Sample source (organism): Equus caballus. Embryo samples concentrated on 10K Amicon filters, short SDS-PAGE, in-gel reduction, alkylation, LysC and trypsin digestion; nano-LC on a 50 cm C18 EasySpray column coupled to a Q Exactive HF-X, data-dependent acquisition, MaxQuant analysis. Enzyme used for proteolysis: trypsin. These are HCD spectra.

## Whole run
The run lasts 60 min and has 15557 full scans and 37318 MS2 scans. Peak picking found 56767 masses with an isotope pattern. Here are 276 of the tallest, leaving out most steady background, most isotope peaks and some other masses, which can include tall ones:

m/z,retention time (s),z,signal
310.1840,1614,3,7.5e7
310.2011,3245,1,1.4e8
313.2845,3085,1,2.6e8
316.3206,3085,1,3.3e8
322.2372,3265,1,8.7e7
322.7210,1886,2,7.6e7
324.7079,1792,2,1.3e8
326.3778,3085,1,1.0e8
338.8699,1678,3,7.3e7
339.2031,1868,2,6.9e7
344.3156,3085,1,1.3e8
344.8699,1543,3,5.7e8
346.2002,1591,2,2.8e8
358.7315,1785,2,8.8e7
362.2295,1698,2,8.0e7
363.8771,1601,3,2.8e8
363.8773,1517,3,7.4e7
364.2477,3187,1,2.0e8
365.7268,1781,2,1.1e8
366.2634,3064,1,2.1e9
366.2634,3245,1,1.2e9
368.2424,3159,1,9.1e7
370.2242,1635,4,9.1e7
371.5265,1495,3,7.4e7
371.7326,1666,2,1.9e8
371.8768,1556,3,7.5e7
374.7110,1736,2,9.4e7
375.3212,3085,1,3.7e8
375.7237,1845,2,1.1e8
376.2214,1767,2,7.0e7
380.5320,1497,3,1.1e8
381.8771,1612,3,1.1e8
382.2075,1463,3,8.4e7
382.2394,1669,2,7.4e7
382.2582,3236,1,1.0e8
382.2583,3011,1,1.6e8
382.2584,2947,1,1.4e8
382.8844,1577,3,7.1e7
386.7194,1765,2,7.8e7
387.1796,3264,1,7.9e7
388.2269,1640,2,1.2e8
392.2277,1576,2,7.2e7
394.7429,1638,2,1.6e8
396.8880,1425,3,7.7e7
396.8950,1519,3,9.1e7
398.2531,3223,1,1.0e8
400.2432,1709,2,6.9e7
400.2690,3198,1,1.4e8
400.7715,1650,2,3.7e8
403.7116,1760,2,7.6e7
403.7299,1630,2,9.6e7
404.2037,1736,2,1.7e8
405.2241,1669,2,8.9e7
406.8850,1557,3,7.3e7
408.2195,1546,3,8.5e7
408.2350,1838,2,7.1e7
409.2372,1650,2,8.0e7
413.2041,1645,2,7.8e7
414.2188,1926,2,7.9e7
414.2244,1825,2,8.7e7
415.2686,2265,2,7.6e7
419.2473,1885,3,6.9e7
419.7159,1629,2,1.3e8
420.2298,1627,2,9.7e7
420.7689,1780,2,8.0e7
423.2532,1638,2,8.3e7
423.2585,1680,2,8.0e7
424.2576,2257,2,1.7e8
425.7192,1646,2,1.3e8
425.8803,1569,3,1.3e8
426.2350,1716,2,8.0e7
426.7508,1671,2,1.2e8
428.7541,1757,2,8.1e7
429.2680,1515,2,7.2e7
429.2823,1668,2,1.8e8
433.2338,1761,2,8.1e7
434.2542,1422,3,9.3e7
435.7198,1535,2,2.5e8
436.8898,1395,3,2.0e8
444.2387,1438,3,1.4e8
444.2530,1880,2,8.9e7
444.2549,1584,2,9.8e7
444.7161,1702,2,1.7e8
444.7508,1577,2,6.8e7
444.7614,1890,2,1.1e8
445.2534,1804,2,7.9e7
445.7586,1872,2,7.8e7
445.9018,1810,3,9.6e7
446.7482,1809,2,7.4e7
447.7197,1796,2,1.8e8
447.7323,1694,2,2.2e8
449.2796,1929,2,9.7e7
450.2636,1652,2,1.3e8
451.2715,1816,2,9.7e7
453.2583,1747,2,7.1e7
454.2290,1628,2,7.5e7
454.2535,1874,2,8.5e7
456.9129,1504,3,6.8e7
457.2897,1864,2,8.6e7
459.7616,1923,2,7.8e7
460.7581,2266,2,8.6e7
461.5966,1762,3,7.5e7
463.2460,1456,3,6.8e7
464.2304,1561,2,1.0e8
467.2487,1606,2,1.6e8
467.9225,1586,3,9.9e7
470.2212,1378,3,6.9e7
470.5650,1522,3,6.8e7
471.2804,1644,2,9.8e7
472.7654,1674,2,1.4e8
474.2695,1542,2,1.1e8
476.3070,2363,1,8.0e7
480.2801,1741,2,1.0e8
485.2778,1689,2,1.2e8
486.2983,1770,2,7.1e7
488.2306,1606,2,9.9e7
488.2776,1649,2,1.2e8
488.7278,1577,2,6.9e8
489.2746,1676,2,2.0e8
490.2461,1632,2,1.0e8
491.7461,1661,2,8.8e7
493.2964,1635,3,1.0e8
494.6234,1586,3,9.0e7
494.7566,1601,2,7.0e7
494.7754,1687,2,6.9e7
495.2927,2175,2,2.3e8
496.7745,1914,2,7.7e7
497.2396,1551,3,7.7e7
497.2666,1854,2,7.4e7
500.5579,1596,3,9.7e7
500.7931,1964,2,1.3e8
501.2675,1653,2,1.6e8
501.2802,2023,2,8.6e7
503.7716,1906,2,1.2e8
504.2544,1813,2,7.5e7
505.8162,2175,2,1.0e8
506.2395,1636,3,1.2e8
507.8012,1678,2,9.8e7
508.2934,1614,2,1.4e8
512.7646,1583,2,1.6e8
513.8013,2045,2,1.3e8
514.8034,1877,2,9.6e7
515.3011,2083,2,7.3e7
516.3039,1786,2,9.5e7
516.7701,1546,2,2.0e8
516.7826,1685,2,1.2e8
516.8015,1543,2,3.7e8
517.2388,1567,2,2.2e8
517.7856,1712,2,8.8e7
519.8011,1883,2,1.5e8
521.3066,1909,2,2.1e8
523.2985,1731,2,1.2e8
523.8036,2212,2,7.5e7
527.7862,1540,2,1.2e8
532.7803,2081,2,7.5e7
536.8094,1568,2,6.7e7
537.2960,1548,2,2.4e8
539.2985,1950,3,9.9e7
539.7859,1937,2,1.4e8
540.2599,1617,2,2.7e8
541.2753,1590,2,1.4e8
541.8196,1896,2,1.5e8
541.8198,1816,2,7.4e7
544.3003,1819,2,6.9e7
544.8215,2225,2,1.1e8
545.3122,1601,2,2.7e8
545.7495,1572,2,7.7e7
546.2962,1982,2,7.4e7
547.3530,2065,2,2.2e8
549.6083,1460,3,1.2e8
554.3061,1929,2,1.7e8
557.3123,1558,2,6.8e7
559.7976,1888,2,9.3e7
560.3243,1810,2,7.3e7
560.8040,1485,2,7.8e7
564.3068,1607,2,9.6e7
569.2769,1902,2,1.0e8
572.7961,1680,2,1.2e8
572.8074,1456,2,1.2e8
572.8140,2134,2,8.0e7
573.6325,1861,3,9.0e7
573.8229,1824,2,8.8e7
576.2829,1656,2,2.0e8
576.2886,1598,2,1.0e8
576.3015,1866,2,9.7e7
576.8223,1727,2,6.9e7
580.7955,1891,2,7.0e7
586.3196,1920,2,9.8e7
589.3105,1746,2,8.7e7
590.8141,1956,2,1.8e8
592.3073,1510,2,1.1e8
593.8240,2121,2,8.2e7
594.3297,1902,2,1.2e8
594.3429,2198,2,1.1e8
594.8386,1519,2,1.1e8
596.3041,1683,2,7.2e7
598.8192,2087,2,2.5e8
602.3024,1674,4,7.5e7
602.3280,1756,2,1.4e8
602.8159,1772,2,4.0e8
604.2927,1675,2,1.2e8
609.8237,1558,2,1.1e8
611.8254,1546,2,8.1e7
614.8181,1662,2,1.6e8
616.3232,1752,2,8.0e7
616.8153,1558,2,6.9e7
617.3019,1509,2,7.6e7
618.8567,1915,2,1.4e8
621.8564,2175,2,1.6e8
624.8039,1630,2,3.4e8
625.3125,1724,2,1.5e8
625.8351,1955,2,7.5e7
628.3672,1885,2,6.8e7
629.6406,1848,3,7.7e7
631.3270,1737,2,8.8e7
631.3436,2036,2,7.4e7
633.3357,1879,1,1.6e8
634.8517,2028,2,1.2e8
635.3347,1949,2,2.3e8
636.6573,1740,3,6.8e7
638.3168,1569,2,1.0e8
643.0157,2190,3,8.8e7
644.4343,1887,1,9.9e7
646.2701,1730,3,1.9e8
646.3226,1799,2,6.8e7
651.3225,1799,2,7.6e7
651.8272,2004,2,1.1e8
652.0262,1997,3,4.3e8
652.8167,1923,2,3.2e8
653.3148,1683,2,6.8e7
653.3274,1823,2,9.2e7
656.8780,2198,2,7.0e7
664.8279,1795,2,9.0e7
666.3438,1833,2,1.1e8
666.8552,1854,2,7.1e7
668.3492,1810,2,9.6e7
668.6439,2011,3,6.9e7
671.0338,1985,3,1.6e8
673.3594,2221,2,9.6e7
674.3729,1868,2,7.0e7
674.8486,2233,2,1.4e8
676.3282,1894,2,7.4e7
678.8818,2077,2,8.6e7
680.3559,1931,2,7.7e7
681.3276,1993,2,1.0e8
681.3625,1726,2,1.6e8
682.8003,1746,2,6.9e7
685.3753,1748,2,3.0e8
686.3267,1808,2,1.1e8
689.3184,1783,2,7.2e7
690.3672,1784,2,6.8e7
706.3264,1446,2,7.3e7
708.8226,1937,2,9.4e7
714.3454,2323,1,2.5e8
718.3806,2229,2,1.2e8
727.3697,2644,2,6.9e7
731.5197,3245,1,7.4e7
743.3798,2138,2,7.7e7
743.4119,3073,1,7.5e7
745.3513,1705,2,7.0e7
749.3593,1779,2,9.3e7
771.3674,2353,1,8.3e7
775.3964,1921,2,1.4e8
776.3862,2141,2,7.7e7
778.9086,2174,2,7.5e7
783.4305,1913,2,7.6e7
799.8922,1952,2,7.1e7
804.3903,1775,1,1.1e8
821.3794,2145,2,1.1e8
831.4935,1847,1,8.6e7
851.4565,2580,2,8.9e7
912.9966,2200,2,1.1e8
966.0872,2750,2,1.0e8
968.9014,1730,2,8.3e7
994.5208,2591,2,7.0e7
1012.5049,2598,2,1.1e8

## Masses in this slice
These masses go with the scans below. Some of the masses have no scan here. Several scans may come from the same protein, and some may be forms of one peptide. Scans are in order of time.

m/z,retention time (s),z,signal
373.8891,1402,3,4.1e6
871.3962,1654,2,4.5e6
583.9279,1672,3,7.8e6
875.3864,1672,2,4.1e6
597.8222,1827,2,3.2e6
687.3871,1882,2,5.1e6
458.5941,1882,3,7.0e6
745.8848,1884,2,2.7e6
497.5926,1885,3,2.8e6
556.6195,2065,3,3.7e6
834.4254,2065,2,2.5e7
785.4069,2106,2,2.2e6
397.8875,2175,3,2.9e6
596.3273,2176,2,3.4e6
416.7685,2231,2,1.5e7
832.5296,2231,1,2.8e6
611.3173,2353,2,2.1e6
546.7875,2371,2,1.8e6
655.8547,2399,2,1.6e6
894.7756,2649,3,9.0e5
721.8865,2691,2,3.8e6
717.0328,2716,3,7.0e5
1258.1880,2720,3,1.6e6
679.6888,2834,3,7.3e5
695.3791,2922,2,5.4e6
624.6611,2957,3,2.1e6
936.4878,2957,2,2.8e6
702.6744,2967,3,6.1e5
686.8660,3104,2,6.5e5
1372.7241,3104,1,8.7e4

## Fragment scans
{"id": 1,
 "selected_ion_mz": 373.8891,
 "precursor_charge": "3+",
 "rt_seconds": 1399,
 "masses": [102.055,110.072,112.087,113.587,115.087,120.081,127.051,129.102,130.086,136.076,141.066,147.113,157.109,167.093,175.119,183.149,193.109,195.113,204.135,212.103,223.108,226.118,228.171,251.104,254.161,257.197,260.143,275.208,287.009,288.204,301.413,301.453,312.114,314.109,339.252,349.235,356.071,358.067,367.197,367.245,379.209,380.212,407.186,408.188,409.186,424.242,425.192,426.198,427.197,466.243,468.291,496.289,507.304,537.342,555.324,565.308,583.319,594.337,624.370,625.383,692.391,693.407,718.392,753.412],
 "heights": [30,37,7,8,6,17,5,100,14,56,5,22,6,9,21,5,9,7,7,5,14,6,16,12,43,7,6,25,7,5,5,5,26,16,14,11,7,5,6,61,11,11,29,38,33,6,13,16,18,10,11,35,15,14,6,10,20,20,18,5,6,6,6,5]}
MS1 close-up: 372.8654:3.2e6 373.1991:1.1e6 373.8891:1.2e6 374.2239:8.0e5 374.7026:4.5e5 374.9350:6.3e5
Ion assignments: 102.055 -> imm(E) | 112.087 -> imm(R-NH3) | 129.102 -> y1-H2O | 130.086 -> y1-NH3 | 136.076 -> imm(Y) | 147.113 -> y1 | 175.119 -> b3-H2O(2+) | 254.161 -> b2 | 257.197 -> y2-H2O | 275.208 -> y2 | 339.252 -> a3 | 349.235 -> b3-H2O | 367.245 -> b3 | 468.291 -> a4 | 496.289 -> b4 | 537.342 -> y4 | 555.324 -> a5 | 565.308 -> b5-H2O | 583.319 -> b5 | 624.370 -> y5 | 753.412 -> y6
Sequences that fit:
#1 RPLESYVKK [99%]

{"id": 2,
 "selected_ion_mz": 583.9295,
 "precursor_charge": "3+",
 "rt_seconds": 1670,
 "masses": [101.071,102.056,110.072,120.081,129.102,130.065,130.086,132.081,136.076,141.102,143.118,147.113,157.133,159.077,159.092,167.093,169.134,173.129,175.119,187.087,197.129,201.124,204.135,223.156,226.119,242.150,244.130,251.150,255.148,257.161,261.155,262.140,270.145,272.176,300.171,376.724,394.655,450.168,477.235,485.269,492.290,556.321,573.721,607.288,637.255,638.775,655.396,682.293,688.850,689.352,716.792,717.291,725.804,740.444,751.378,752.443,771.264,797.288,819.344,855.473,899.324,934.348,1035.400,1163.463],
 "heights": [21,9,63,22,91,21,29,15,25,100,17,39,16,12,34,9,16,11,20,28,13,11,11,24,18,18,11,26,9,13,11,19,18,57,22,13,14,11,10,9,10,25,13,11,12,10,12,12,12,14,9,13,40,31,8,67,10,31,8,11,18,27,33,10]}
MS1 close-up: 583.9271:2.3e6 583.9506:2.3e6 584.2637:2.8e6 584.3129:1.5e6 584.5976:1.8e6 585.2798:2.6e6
Ion assignments: 101.071 -> imm(Q) | 110.072 -> imm(H) | 129.102 -> y1-H2O | 130.086 -> y1-NH3 | 147.113 -> y1 | 159.092 -> imm(W) | 187.087 -> y3-NH3(2+) | 244.130 -> y2-H2O | 262.140 -> y2 | 272.176 -> a2 | 300.171 -> b2 | 477.235 -> y4 | 573.721 -> y9-NH3(2+) | 637.255 -> y5 | 638.775 -> y10(2+) | 682.293 -> y11(2+) | 716.792 -> y12-H2O(2+) | 717.291 -> y12-NH3(2+) | 725.804 -> y12(2+) | 797.288 -> y6 | 934.348 -> y7 | 1035.400 -> y8 | 1163.463 -> y9
Sequences that fit:
#1 LWSSLQTHC(+57.02)C(+57.02)SQDK [99%]

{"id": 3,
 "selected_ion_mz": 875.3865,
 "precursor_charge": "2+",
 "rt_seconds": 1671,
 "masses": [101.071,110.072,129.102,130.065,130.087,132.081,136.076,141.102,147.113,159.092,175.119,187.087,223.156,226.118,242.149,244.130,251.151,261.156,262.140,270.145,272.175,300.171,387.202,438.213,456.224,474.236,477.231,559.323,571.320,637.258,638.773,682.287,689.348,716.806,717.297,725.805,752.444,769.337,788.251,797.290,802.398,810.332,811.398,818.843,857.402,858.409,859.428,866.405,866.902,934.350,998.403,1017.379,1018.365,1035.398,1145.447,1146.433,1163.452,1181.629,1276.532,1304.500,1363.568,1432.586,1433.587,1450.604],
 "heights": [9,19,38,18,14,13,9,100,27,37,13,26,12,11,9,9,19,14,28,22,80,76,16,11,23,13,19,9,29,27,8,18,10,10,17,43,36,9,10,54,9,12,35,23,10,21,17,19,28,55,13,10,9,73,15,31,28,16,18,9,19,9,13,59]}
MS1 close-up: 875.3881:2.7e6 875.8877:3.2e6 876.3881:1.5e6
Same neutral mass as scan 2, at another charge and at about the same time. Shared peaks include that scan's y5, y6, y7, y8, y9, y10(2+), y11(2+) and y12(2+).
Ion assignments: 101.071 -> imm(Q) | 110.072 -> imm(H) | 129.102 -> y1-H2O | 130.087 -> y1-NH3 | 147.113 -> y1 | 159.092 -> imm(W) | 242.149 -> internal-LQ | 244.130 -> y2-H2O | 262.140 -> y2 | 272.175 -> a2 | 300.171 -> b2 | 387.202 -> b3 | 456.224 -> b4-H2O | 474.236 -> b4 | 477.231 -> y4 | 637.258 -> y5 | 638.773 -> y10(2+) | 682.287 -> y11(2+) | 716.806 -> y12-H2O(2+) | 717.297 -> y12-NH3(2+) | 725.805 -> y12(2+) | 797.290 -> y6 | 810.332 -> y13-NH3(2+) | 818.843 -> y13(2+) | 934.350 -> y7 | 1017.379 -> y8-H2O | 1018.365 -> y8-NH3 | 1035.398 -> y8 | 1145.447 -> y9-H2O | 1146.433 -> y9-NH3 | 1163.452 -> y9 | 1276.532 -> y10 | 1363.568 -> y11 | 1432.586 -> y12-H2O | 1433.587 -> y12-NH3 | 1450.604 -> y12
Sequences that fit:
#1 LWSSLQTHC(+57.02)C(+57.02)SQDK [99%]

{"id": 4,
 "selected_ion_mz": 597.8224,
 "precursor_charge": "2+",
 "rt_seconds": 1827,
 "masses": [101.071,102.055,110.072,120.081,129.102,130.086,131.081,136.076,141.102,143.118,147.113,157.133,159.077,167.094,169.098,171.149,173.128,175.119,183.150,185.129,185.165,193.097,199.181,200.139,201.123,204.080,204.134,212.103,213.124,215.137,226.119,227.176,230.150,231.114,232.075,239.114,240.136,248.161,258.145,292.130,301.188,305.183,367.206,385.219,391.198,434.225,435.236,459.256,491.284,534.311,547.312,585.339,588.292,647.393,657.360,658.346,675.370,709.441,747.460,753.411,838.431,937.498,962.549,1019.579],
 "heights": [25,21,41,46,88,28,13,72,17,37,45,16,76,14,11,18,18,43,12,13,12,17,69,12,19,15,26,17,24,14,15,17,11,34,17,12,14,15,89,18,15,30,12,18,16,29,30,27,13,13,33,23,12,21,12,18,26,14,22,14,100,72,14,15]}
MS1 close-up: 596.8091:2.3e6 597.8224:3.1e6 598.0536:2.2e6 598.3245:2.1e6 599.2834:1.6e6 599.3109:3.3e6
Ion assignments: 101.071 -> imm(Q) | 102.055 -> imm(E) | 129.102 -> y1-H2O | 130.086 -> y1-NH3 | 131.081 -> a2 | 136.076 -> imm(Y) | 147.113 -> y1 | 159.077 -> b2 | 230.150 -> a3 | 240.136 -> b3-H2O | 248.161 -> y2 | 258.145 -> b3 | 305.183 -> y3 | 391.198 -> internal-VYQ | 434.225 -> y4 | 547.312 -> y5 | 657.360 -> y6-H2O | 658.346 -> y6-NH3 | 675.370 -> y6 | 838.431 -> y7 | 937.498 -> y8
Sequences that fit:
#1 TGVVYQIEGTK [99%]

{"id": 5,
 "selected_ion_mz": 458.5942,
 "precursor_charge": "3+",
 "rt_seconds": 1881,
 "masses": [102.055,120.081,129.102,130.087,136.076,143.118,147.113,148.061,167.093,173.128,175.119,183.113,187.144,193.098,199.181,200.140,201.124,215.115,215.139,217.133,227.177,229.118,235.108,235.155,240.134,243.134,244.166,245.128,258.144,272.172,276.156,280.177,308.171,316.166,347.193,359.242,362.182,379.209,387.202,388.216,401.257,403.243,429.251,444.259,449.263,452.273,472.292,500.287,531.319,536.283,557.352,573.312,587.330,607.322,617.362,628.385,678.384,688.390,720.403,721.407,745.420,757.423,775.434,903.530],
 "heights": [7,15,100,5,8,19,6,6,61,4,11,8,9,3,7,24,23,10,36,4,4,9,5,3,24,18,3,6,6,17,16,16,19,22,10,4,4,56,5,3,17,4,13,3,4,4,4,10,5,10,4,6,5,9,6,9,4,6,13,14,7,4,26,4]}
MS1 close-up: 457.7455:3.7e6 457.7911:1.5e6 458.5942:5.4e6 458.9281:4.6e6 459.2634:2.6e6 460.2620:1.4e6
Ion assignments: 102.055 -> imm(E) | 120.081 -> imm(F) | 148.061 -> y1 | 215.139 -> a2 | 243.134 -> b2 | 258.144 -> y2-H2O | 276.156 -> y2 | 316.166 -> internal-PFA | 347.193 -> y3 | 429.251 -> internal-PFAI | 444.259 -> internal-KPFA | 452.273 -> y8(2+) | 500.287 -> internal-PFAIA | 531.319 -> y5 | 628.385 -> internal-PFAIAK | 678.384 -> y6 | 757.423 -> y7-H2O | 775.434 -> y7 | 903.530 -> y8
Sequences that fit:
#1 IEVEKPFAIAKE [99%]

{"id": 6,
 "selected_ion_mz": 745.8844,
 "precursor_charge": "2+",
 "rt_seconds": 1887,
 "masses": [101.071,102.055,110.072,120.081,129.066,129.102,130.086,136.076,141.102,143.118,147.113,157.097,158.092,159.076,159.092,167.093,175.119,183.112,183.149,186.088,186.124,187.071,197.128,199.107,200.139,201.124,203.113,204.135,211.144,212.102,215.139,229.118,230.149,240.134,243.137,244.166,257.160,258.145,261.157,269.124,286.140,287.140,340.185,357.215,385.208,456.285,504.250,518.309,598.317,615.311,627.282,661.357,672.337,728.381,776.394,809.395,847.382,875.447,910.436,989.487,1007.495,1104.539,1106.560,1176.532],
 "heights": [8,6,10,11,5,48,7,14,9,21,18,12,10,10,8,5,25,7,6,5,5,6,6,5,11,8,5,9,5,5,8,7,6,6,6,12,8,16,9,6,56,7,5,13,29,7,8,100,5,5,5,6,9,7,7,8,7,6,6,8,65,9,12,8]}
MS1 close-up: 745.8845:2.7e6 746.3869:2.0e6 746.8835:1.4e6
Ion assignments: 102.055 -> imm(E) | 110.072 -> imm(H) | 120.081 -> imm(F) | 129.102 -> a2 | 130.086 -> y1-NH3 | 147.113 -> y1 | 157.097 -> b2 | 159.076 -> internal-GE-CO | 187.071 -> internal-GE | 197.128 -> internal-VP | 199.107 -> internal-PT | 201.124 -> internal-EV-CO | 229.118 -> internal-EV | 258.145 -> a3 | 286.140 -> b3 | 357.215 -> a4 | 385.208 -> b4 | 504.250 -> y9(2+) | 615.311 -> y5 | 672.337 -> y6 | 809.395 -> y7 | 910.436 -> y8 | 989.487 -> y9-H2O | 1007.495 -> y9 | 1106.560 -> y10
Sequences that fit:
#1 VGEVVPTHGFSSFK [99%]

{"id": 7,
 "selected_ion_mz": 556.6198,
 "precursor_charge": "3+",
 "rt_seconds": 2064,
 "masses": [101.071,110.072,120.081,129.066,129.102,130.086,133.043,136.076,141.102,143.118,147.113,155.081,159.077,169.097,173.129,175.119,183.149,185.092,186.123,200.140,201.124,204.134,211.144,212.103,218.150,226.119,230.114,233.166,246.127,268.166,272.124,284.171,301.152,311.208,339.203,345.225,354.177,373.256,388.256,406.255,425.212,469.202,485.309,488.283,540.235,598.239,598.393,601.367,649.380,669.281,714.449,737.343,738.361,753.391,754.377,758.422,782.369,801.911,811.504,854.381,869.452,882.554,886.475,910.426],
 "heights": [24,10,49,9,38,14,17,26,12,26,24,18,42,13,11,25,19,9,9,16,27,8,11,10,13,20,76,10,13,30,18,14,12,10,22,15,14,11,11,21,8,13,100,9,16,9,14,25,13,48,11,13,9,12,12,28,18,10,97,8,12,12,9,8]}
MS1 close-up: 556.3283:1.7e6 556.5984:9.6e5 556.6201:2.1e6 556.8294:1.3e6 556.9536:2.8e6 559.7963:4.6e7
Ion assignments: 101.071 -> imm(Q) | 129.102 -> y1-H2O | 130.086 -> y1-NH3 | 133.043 -> imm(C(cam)) | 141.102 -> a2 | 147.113 -> y1 | 169.097 -> b2 | 200.140 -> y2-H2O | 201.124 -> y2-NH3 | 218.150 -> y2 | 268.166 -> internal-LPG | 339.203 -> internal-PGLA | 354.177 -> internal-PQQ | 388.256 -> y4 | 425.212 -> b4 | 469.202 -> internal-PQQD | 485.309 -> y5 | 598.393 -> y6 | 669.281 -> b6 | 754.377 -> a7 | 758.422 -> y7 | 782.369 -> b7 | 869.452 -> y8-NH3 | 886.475 -> y8 | 910.426 -> b8
Sequences that fit:
#1 APQQDEIQC(+57.02)LPGLAK [99%]

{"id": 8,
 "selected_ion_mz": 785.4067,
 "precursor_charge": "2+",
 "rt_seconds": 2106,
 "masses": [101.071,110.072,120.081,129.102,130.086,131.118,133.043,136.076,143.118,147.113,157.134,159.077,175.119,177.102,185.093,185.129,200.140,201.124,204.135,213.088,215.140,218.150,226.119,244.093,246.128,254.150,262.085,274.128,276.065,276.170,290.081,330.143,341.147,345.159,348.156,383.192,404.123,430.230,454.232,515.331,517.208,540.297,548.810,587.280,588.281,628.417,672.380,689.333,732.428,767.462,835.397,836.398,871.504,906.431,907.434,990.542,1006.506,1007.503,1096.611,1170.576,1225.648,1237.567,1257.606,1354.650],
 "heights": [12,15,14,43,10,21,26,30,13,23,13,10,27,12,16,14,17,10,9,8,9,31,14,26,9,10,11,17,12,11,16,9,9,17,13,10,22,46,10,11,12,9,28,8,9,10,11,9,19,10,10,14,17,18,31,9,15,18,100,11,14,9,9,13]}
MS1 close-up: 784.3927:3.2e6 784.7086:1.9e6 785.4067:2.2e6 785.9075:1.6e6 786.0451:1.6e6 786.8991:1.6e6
Ion assignments: 101.071 -> imm(Q) | 133.043 -> imm(C(cam)) | 157.134 -> a2 | 175.119 -> y1 | 185.129 -> b2 | 345.159 -> b3 | 515.331 -> y4 | 540.297 -> y9-NH3(2+) | 548.810 -> y9(2+) | 628.417 -> y5 | 871.504 -> y7 | 1096.611 -> y9 | 1225.648 -> y10
Sequences that fit:
#1 IAC(+57.02)EPQNEINLLR [99%]

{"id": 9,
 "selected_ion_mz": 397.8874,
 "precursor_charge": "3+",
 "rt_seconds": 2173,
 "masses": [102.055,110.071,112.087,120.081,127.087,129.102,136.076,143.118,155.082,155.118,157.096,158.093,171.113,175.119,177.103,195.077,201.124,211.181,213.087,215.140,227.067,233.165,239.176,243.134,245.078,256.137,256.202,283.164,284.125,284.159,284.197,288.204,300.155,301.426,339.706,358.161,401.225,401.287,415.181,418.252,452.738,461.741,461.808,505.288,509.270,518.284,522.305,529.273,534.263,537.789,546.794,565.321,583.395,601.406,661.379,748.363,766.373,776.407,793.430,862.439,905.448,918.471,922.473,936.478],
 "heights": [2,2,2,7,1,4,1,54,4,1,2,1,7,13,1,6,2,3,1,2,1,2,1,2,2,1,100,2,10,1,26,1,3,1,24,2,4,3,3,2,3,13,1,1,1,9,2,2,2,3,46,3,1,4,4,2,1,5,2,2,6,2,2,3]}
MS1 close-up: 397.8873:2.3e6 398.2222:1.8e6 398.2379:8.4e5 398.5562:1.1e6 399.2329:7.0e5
Ion assignments: 102.055 -> imm(E) | 112.087 -> imm(R-NH3) | 120.081 -> imm(F) | 129.102 -> a2 | 157.096 -> b2 | 158.093 -> y1-NH3 | 175.119 -> y1 | 283.164 -> y4(2+) | 300.155 -> internal-GIE | 339.706 -> y5(2+) | 358.161 -> internal-IED | 401.225 -> y3-NH3 | 415.181 -> internal-GIED | 418.252 -> y3 | 452.738 -> y7-H2O(2+) | 461.741 -> y7(2+) | 509.270 -> b9(2+) | 518.284 -> y8(2+) | 537.789 -> y9-H2O(2+) | 546.794 -> y9(2+) | 565.321 -> y4 | 661.379 -> y5-NH3 | 776.407 -> y6-NH3 | 793.430 -> y6 | 905.448 -> y7-NH3 | 922.473 -> y7
Sequences that fit:
#1 VGIEDIFSRR [99%]

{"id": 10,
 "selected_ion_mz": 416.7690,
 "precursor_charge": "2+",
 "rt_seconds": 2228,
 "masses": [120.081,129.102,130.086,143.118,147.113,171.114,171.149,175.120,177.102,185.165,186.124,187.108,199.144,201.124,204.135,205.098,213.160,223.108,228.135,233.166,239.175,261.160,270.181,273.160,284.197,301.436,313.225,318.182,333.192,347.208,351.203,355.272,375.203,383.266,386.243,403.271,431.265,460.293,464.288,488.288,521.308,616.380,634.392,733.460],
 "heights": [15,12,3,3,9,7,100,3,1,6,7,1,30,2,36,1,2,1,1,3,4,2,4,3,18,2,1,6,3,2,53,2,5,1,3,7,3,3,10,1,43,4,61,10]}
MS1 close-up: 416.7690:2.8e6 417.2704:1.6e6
Ion assignments: 120.081 -> imm(F) | 129.102 -> y1-H2O | 130.086 -> y1-NH3 | 143.118 -> internal-IG-CO | 147.113 -> y1 | 171.114 -> internal-IG | 171.149 -> a2 | 177.102 -> internal-FG-CO | 185.165 -> internal-VI-CO | 186.124 -> y2-H2O | 187.108 -> y2-NH3 | 199.144 -> b2 | 204.135 -> y2 | 205.098 -> internal-FG | 213.160 -> internal-VI | 261.160 -> y5(2+) | 270.181 -> internal-VIG | 284.197 -> internal-IGL | 318.182 -> internal-GLF | 333.192 -> y3-H2O | 351.203 -> y3 | 375.203 -> internal-GLFG | 383.266 -> internal-VIGL | 431.265 -> internal-IGLF | 464.288 -> y4 | 521.308 -> y5 | 634.392 -> y6 | 733.460 -> y7
Sequences that fit:
#1 VVIGLFGK [98%]

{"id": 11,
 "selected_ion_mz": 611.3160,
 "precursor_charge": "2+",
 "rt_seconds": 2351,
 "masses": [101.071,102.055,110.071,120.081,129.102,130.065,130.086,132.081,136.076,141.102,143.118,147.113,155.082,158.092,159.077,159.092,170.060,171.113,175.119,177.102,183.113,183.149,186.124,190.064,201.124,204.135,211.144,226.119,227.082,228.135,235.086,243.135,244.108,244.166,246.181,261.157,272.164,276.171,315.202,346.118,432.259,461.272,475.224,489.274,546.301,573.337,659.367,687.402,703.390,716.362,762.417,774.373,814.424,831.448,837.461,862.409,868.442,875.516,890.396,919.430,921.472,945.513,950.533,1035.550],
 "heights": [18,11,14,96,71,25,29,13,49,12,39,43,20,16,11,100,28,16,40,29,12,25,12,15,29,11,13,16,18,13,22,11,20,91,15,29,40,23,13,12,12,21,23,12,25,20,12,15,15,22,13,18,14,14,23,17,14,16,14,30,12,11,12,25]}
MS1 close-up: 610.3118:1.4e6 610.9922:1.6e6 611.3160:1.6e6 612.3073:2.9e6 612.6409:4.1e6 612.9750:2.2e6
Ion assignments: 101.071 -> imm(Q) | 102.055 -> imm(E) | 120.081 -> imm(F) | 129.102 -> y1-H2O | 130.086 -> y1-NH3 | 147.113 -> y1 | 159.092 -> imm(W) | 244.108 -> b2 | 261.157 -> y2 | 461.272 -> y4 | 703.390 -> y6 | 814.424 -> y7-NH3 | 831.448 -> y7 | 1035.550 -> y9
Sequences that fit:
#1 WGFQELSLNK [99%]

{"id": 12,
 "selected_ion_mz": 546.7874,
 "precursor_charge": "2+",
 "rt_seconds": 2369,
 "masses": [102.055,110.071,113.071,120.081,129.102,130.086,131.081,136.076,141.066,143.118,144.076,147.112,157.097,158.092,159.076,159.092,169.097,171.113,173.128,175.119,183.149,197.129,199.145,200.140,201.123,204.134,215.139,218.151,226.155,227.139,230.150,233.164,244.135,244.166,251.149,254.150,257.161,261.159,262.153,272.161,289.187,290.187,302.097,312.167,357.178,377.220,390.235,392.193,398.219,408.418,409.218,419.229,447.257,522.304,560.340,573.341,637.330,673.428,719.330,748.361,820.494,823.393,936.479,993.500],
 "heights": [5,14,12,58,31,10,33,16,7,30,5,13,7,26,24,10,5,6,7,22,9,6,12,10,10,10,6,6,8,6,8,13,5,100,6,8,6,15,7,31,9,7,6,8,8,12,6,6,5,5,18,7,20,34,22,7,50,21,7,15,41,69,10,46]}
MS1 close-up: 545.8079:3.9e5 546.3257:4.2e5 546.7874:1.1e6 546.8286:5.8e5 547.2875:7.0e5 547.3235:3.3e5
Against scan 9, this peptide measures about 99.08 Da lighter. The peaks in common include that scan's b2 and y1. Moved by the same mass: scan 9's y7 to 823.393 (y6 here).
Ion assignments: 120.081 -> imm(F) | 129.102 -> a2 | 157.097 -> b2 | 158.092 -> y1-NH3 | 175.119 -> y1 | 262.153 -> y2 | 357.178 -> internal-GIE(+57.02) | 392.193 -> y3-NH3 | 409.218 -> y3 | 522.304 -> y4 | 637.330 -> y5 | 823.393 -> y6 | 936.479 -> y7 | 993.500 -> y8
Sequences that fit:
#1 VGIE(+57.02)DIFSR [75%]

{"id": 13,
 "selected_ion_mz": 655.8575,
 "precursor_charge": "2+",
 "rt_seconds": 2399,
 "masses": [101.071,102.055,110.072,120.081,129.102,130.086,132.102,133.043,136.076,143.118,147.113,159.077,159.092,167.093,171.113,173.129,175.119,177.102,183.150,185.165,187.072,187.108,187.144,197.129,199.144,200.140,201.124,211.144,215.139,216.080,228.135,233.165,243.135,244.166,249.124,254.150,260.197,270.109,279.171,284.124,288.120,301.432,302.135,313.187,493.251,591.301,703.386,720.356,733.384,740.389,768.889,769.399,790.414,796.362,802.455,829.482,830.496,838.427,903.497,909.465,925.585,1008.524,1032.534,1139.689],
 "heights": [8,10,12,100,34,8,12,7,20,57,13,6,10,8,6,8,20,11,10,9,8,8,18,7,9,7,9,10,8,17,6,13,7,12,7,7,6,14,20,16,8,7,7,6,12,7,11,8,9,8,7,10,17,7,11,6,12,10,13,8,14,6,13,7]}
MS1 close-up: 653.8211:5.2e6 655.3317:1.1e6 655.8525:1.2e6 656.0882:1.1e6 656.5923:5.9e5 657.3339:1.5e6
Ion assignments: 102.055 -> imm(E) | 120.081 -> imm(F) | 129.102 -> a2 | 132.102 -> y1 | 136.076 -> imm(Y) | 279.171 -> y2 | 313.187 -> b4 | 733.384 -> b7 | 790.414 -> b8 | 903.497 -> b9 | 1032.534 -> b10
Sequences that fit:
#1 VGGVKYEGIEFI [90%]

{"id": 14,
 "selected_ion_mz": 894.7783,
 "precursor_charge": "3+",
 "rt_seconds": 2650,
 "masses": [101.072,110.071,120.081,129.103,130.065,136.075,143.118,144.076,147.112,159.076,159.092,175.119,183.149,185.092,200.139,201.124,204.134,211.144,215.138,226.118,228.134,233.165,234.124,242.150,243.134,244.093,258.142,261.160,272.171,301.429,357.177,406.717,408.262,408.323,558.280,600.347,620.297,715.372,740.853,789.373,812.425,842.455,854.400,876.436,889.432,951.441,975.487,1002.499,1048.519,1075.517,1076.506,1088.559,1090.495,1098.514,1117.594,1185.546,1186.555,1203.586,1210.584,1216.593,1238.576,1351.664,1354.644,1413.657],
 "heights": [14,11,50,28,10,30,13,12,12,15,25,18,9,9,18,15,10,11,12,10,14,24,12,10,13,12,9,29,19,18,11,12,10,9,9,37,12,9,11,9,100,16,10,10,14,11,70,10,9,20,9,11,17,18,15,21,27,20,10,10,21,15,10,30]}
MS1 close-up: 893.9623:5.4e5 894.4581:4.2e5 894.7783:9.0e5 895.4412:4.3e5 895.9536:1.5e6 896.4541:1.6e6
Ion assignments: 101.072 -> imm(Q) | 120.081 -> imm(F) | 136.075 -> imm(Y) | 159.092 -> imm(W) | 175.119 -> y1 | 183.149 -> internal-IP-CO | 200.139 -> internal-NI-CO | 211.144 -> internal-IP | 215.138 -> internal-LE-CO | 228.134 -> internal-NI | 242.150 -> b2 | 243.134 -> internal-LE | 244.093 -> internal-EN | 272.171 -> y2 | 357.177 -> internal-LEN | 406.717 -> y7(2+) | 558.280 -> b4 | 600.347 -> y5 | 715.372 -> y6 | 740.853 -> b11(2+) | 812.425 -> y7 | 889.432 -> b7 | 975.487 -> y8 | 1075.517 -> b8 | 1076.506 -> b17-H2O(2+) | 1210.584 -> a9 | 1238.576 -> b9 | 1351.664 -> b10
Sequences that fit:
#1 LQC(+57.02)RPFSWYLENIYPDSQIPR [99%]

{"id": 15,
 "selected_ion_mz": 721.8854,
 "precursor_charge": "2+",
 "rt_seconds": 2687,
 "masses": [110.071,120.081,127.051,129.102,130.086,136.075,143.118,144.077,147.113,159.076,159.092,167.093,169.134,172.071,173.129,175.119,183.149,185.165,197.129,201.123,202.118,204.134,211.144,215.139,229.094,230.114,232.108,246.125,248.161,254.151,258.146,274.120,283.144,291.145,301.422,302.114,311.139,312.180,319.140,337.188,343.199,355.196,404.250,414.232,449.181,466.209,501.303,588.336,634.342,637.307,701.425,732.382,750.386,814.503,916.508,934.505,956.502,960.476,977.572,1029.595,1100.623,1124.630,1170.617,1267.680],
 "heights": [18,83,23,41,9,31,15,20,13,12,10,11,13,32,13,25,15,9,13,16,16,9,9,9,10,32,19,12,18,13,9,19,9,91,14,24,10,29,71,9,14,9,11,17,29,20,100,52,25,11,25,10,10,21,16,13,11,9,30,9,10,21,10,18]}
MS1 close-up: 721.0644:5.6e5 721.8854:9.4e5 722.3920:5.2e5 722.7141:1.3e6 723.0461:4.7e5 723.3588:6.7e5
Ion assignments: 120.081 -> imm(F) | 129.102 -> y1-H2O | 130.086 -> y1-NH3 | 136.075 -> imm(Y) | 144.077 -> a1 | 147.113 -> y1 | 172.071 -> b1 | 173.129 -> internal-IS-CO | 201.123 -> internal-IS | 248.161 -> y2 | 254.151 -> internal-PGV | 258.146 -> internal-GVT | 283.144 -> internal-FY-CO | 291.145 -> a2 | 302.114 -> b2-NH3 | 311.139 -> internal-FY | 319.140 -> b2 | 355.196 -> internal-ISPG | 404.250 -> y4 | 449.181 -> b3-NH3 | 466.209 -> b3 | 501.303 -> y5 | 588.336 -> y6 | 701.425 -> y7 | 814.503 -> y8 | 977.572 -> y9 | 1124.630 -> y10
Sequences that fit:
#1 (+57.02)-NFFYIISPGVTK [80%]

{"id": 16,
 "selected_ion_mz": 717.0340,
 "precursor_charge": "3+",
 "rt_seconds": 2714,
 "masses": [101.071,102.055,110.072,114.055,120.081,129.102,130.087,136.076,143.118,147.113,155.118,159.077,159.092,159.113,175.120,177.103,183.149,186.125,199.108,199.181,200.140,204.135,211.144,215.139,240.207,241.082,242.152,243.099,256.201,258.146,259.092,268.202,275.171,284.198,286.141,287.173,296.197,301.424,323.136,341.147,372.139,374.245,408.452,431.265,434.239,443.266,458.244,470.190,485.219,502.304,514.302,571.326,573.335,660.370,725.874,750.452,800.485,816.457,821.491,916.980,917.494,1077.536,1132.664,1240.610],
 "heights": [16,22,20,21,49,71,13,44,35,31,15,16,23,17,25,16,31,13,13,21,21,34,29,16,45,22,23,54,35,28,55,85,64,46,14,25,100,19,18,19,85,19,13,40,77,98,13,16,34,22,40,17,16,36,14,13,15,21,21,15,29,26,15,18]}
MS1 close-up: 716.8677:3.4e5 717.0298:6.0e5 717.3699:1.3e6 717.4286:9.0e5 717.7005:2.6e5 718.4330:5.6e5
Ion assignments: 101.071 -> imm(Q) | 102.055 -> imm(E) | 114.055 -> b1 | 129.102 -> y1-H2O | 130.087 -> y1-NH3 | 136.076 -> imm(Y) | 147.113 -> y1 | 243.099 -> b2 | 258.146 -> y2-NH3 | 275.171 -> y2 | 287.173 -> y5(2+) | 372.139 -> b3 | 374.245 -> y3 | 485.219 -> b4 | 502.304 -> y4 | 573.335 -> y5 | 660.370 -> y6 | 725.874 -> y13(2+) | 816.457 -> y8 | 917.494 -> y9 | 1077.536 -> y10 | 1240.610 -> y11
Sequences that fit:
#1 (+42.01)-AEEIITPIYC(+57.02)TGVSAQVQK [99%]

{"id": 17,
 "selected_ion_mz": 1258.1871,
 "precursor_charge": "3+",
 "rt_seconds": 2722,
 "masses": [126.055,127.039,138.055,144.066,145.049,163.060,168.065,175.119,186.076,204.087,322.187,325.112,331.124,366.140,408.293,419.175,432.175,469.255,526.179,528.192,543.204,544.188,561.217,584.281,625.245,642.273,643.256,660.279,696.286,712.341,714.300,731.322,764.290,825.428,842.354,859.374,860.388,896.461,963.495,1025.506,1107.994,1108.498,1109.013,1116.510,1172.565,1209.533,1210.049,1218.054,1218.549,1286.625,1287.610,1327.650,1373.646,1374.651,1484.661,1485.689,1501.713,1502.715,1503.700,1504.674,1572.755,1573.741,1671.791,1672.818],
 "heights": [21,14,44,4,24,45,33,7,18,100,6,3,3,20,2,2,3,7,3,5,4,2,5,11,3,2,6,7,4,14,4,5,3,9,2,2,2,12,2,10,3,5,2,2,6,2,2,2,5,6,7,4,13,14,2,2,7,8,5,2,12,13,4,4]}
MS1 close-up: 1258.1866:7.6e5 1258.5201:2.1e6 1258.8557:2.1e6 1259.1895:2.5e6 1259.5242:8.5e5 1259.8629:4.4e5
Ion assignments: 138.055 -> HexNAc fragment oxonium | 144.066 -> HexNAc fragment oxonium | 168.065 -> HexNAc-2H2O oxonium | 175.119 -> y1 | 186.076 -> HexNAc-H2O oxonium | 204.087 -> HexNAc oxonium | 322.187 -> y2 | 331.124 -> b3 | 366.140 -> HexHexNAc oxonium | 432.175 -> b4 | 469.255 -> y3 | 528.192 -> Hex2HexNAc oxonium | 543.204 -> b5-H2O | 544.188 -> b5-NH3 | 561.217 -> b5 | 584.281 -> y4 | 642.273 -> b6-H2O | 643.256 -> b6-NH3 | 660.279 -> b6 | 712.341 -> y5 | 714.300 -> b7-NH3 | 731.322 -> b7 | 825.428 -> y6 | 842.354 -> b8-NH3 | 859.374 -> b8 | 896.461 -> y7 | 1025.506 -> y8 | 1116.510 -> Y0(2+) | 1172.565 -> y9 | 1218.054 -> Y1(2+) | 1218.549 -> Y1(2+) iso1 | 1286.625 -> y10 | 1373.646 -> y11 | 1374.651 -> y11 iso1 | 1484.661 -> y12-NH3 | 1501.713 -> y12 | 1502.715 -> y12 iso1 | 1572.755 -> y13 | 1671.791 -> y14
Sequences that fit:
#1 TN(+1540.53)DTEVAQSNFEALQDFFR [90%]

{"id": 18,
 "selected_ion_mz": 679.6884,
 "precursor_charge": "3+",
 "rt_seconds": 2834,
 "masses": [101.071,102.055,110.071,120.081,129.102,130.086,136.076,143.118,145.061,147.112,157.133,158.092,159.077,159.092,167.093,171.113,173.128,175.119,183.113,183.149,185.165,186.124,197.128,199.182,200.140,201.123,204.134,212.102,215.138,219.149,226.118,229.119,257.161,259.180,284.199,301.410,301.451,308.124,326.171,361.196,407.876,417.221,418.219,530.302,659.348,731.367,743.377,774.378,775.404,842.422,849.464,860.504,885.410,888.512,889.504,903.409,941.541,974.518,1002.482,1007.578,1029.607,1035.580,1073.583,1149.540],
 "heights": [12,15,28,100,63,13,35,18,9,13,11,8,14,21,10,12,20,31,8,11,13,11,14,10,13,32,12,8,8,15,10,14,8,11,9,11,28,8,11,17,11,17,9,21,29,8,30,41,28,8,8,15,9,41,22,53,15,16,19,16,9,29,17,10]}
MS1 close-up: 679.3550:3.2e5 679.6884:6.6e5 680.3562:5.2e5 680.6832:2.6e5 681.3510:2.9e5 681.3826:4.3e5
Ion assignments: 101.071 -> imm(Q) | 102.055 -> imm(E) | 120.081 -> imm(F) | 158.092 -> y1-NH3 | 175.119 -> y1 | 417.221 -> y3 | 418.219 -> b3 | 530.302 -> y4 | 659.348 -> y5 | 774.378 -> y6 | 885.410 -> y7-H2O | 888.512 -> b7 | 903.409 -> y7 | 1002.482 -> y8 | 1007.578 -> a8 | 1035.580 -> b8 | 1149.540 -> y9
Sequences that fit:
#1 FNRPFLLFVEDELNQR [99%]

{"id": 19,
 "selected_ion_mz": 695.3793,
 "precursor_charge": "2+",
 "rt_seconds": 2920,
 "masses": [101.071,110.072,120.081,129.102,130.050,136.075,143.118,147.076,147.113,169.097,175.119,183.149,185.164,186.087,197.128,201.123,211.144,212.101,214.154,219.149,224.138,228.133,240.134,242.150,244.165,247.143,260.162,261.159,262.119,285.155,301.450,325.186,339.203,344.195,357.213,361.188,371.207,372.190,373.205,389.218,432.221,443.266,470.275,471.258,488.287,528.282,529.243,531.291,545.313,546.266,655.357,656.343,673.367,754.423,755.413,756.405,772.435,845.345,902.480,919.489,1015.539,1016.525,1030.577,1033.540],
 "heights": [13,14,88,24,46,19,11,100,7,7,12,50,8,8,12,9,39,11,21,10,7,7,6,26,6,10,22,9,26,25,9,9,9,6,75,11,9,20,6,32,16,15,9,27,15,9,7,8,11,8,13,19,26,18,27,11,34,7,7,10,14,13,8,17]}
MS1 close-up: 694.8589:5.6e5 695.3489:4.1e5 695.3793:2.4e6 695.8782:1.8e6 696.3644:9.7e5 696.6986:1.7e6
Ion assignments: 101.071 -> a1 | 120.081 -> imm(F) | 130.050 -> y1-NH3 | 147.076 -> y1 | 183.149 -> internal-PL-CO | 186.087 -> internal-GQ | 211.144 -> internal-PL | 212.101 -> internal-NP | 214.154 -> a2 | 219.149 -> internal-FV-CO | 224.138 -> b2-H2O | 228.133 -> internal-QV | 242.150 -> b2 | 247.143 -> internal-FV | 260.162 -> y2 | 261.159 -> internal-LF | 262.119 -> internal-FN | 285.155 -> internal-VGQ | 325.186 -> internal-NPL | 339.203 -> y3-H2O | 357.213 -> y3 | 361.188 -> internal-VFN | 371.207 -> b3-H2O | 372.190 -> b3-NH3 | 389.218 -> b3 | 432.221 -> internal-FVGQ | 470.275 -> b4-H2O | 471.258 -> y4 | 488.287 -> b4 | 528.282 -> b5-NH3 | 545.313 -> b5 | 655.357 -> b6-H2O | 656.343 -> b6-NH3 | 673.367 -> b6 | 754.423 -> b7-H2O | 755.413 -> b7-NH3 | 772.435 -> b7 | 902.480 -> y8 | 1015.539 -> b9-H2O | 1016.525 -> b9-NH3 | 1033.540 -> b9
Sequences that fit:
#1 QLFVGQVFNPLQ [99%]

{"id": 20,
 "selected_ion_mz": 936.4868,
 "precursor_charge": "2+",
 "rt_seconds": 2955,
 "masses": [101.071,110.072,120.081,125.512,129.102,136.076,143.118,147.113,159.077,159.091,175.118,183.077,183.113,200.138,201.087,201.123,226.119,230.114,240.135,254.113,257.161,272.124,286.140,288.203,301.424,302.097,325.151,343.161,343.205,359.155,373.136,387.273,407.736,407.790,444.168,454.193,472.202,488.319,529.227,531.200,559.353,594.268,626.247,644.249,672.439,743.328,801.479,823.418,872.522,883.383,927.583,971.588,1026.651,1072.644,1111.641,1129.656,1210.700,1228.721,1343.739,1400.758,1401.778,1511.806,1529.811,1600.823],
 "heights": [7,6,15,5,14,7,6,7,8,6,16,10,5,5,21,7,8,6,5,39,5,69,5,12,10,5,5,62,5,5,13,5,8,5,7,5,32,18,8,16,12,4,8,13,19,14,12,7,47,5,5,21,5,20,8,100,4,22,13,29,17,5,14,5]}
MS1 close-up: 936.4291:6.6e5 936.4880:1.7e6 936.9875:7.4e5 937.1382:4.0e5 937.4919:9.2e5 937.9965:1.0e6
Ion assignments: 159.077 -> internal-SA | 175.118 -> y1 | 183.077 -> b2-H2O | 183.113 -> internal-TV-H2O | 201.087 -> b2 | 201.123 -> internal-TV | 230.114 -> internal-SAA | 254.113 -> b3-H2O | 272.124 -> b3 | 288.203 -> y2 | 302.097 -> internal-EGD | 325.151 -> b4-H2O | 343.161 -> b4 | 359.155 -> internal-SAAE | 373.136 -> internal-AEGD | 387.273 -> y3 | 454.193 -> b5-H2O | 472.202 -> b5 | 488.319 -> y4 | 529.227 -> b6 | 559.353 -> y5 | 626.247 -> b7-H2O | 644.249 -> b7 | 672.439 -> y6 | 743.328 -> b8 | 801.479 -> y7 | 872.522 -> y8 | 883.383 -> b10-H2O | 971.588 -> y9 | 1072.644 -> y10 | 1111.641 -> y11-H2O | 1129.656 -> y11 | 1210.700 -> y12-H2O | 1228.721 -> y12 | 1343.739 -> y13 | 1400.758 -> y14 | 1511.806 -> y15-H2O | 1529.811 -> y15
Sequences that fit:
#1 (+42.01)-ASAAEGDVGTVAELATVLR [99%]

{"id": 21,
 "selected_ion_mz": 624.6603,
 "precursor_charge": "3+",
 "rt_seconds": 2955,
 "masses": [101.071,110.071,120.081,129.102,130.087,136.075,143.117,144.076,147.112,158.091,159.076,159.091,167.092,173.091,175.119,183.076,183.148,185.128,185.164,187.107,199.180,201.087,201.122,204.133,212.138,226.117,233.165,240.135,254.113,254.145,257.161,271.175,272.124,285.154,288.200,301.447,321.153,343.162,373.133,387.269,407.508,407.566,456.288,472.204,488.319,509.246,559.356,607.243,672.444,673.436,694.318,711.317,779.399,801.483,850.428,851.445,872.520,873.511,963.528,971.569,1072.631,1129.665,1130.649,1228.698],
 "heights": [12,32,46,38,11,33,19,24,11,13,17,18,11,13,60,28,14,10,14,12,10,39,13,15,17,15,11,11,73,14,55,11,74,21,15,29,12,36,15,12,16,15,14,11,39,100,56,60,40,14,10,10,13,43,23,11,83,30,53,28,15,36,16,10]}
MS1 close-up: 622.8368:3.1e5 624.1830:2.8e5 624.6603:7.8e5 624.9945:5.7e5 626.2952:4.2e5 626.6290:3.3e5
Same neutral mass as scan 20, in a different charge state and at about the same time. The peaks in common include scan 20's y3, y4, y5, y6, y7, y8, y10 and y11.
Ion assignments: 158.091 -> y1-NH3 | 159.076 -> internal-SA | 173.091 -> a2 | 175.119 -> y1 | 183.076 -> b2-H2O | 185.128 -> internal-LA | 201.087 -> b2 | 201.122 -> internal-TV | 254.113 -> b3-H2O | 271.175 -> y2-NH3 | 272.124 -> b3 | 288.200 -> y2 | 343.162 -> b4 | 373.133 -> internal-AEGD | 387.269 -> y3 | 472.204 -> b5 | 488.319 -> y4 | 559.356 -> y5 | 672.444 -> y6 | 801.483 -> y7 | 872.520 -> y8 | 1072.631 -> y10 | 1129.665 -> y11
Sequences that fit:
#1 (+42.01)-ASAAEGDVGTVAELATVLR [99%]

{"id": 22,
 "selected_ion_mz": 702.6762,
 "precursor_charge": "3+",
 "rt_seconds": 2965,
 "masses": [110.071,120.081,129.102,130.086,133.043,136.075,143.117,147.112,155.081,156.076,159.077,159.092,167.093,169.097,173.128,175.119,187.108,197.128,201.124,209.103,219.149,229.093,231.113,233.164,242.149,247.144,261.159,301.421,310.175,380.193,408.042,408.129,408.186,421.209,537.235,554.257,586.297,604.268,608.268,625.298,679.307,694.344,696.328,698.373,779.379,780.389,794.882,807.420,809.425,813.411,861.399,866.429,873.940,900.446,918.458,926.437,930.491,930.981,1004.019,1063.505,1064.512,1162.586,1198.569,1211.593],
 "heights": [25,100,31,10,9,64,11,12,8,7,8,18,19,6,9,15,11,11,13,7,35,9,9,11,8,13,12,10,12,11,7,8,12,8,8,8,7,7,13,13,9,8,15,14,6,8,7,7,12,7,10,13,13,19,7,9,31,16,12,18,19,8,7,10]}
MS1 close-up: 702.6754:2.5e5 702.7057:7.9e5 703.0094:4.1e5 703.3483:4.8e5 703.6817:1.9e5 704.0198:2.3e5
Ion assignments: 120.081 -> imm(F) | 129.102 -> y1-H2O | 130.086 -> y1-NH3 | 136.075 -> imm(Y) | 147.112 -> y1 | 229.093 -> b2 | 310.175 -> y2 | 408.186 -> b4-NH3 | 421.209 -> y3-NH3 | 537.235 -> b5-NH3 | 554.257 -> b5 | 608.268 -> b6-NH3 | 625.298 -> b6 | 679.307 -> b7-NH3 | 696.328 -> b7 | 813.411 -> y6 | 900.446 -> y7 | 926.437 -> b9-H2O | 1063.505 -> y8 | 1064.512 -> y8 iso1 | 1162.586 -> y9
Sequences that fit:
#1 (+57.02)-NGPVEAAFTVYSDFLQYK [45%]
#2 NGPVE(+57.02)AAFTVYSDFLQYK [5%]

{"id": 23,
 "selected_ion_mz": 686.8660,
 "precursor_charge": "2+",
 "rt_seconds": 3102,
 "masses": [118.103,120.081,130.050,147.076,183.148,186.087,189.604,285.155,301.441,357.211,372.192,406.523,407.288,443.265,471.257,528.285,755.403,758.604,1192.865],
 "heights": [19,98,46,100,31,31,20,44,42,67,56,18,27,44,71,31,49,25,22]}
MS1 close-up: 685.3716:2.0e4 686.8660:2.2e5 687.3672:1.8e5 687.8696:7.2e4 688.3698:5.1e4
Relative to scan 19, the neutral mass is about 17.03 Da lighter. Shared peaks include that scan's y1 and y3. Moved by the same mass: scan 19's b3 to 372.192, b4 to 471.257, b5 to 528.285, b7 to 755.403.
Ion assignments: 120.081 -> imm(F) | 130.050 -> y1-NH3 | 147.076 -> y1 | 186.087 -> internal-GQ | 285.155 -> internal-VGQ | 357.211 -> y3 | 372.192 -> b3 | 443.265 -> a4 | 471.257 -> b4 | 528.285 -> b5 | 755.403 -> b7
Sequences that fit:
#1 (-17.03)-QLFVGQVFNPLQ [99%]

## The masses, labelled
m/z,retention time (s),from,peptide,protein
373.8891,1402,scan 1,RPLESYVKK,GALNT1
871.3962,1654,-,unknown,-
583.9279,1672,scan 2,LWSSLQTHC(+57.02)C(+57.02)SQDK,CTSA
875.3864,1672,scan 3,LWSSLQTHC(+57.02)C(+57.02)SQDK,CTSA
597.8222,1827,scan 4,TGVVYQIEGTK,CANT1
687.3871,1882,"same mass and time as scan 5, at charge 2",IEVEKPFAIAKE,PPIB
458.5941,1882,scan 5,IEVEKPFAIAKE,PPIB
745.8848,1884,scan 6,VGEVVPTHGFSSFK,CANT1
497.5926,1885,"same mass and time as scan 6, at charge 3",VGEVVPTHGFSSFK,CANT1
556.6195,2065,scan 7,APQQDEIQC(+57.02)LPGLAK,CTSA
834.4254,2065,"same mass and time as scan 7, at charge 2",APQQDEIQC(+57.02)LPGLAK,CTSA
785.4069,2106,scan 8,IAC(+57.02)EPQNEINLLR,ITGA6
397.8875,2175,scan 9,VGIEDIFSRR,Uterine serpin (D5SHI5)
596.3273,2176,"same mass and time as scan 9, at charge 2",VGIEDIFSRR,Uterine serpin (D5SHI5)
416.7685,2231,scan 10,VVIGLFGK,PPIB
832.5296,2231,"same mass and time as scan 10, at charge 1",VVIGLFGK,PPIB
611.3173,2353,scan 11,WGFQELSLNK,LPCAT3
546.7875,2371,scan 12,VGIE(+57.02)DIFSR (uncertain),"Uterine serpin (D5SHI5), if the peptide is right"
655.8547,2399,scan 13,VGGVKYEGIEFI,CANT1
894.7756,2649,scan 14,LQC(+57.02)RPFSWYLENIYPDSQIPR,GALNT1
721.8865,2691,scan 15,(+57.02)-NFFYIISPGVTK (uncertain),"GALNT1, if the peptide is right"
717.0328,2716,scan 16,(+42.01)-AEEIITPIYC(+57.02)TGVSAQVQK,CAPN1
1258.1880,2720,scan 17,TN(+1540.53)DTEVAQSNFEALQDFFR,CTSA
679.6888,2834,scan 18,FNRPFLLFVEDELNQR,Uterine serpin (D5SHI5)
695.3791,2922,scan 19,QLFVGQVFNPLQ,Uterine serpin (D5SHI5)
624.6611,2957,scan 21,(+42.01)-ASAAEGDVGTVAELATVLR,LPCAT3
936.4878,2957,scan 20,(+42.01)-ASAAEGDVGTVAELATVLR,LPCAT3
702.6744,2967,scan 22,(+57.02)-NGPVEAAFTVYSDFLQYK (only a guess),"CTSB, if the peptide is right"
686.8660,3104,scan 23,(-17.03)-QLFVGQVFNPLQ,Uterine serpin (D5SHI5)
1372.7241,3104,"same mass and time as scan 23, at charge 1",(-17.03)-QLFVGQVFNPLQ,Uterine serpin (D5SHI5)

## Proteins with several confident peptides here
- Scans 1 and 14: 2 peptides of Polypeptide N-acetylgalactosaminyltransferase (GALNT1, F7BR14). These scans cover residues 165-173 and 406-426 of its 559 residues. Scan 15 may belong here too.
- Scans 2, 3, 7 and 17: 3 peptides of Carboxypeptidase (CTSA, F6QJ78). These scans cover residues 84-98, 199-217 and 287-300 of its 536 residues.
- Scans 4, 6 and 13: 3 peptides of Soluble calcium-activated nucleotidase 1 (CANT1, A0A3Q2IF61). These scans cover residues 218-228, 369-382 and 424-435 of its 435 residues.
- Scans 5 and 10: 2 peptides of Peptidyl-prolyl cis-trans isomerase (PPIB, A5YBL8). These scans cover residues 60-67 and 205-216 of its 216 residues.
- Scans 9, 18, 19 and 23: 3 peptides of Uterine serpin (D5SHI5). These scans cover residues 329-338 and 394-421 of its 421 residues. Scan 12 may belong here too.
- Scans 11, 20 and 21: 2 peptides of Lysophospholipid acyltransferase 5 (LPCAT3, A0A9L0R8S0). These scans cover residues 2-30 of its 486 residues.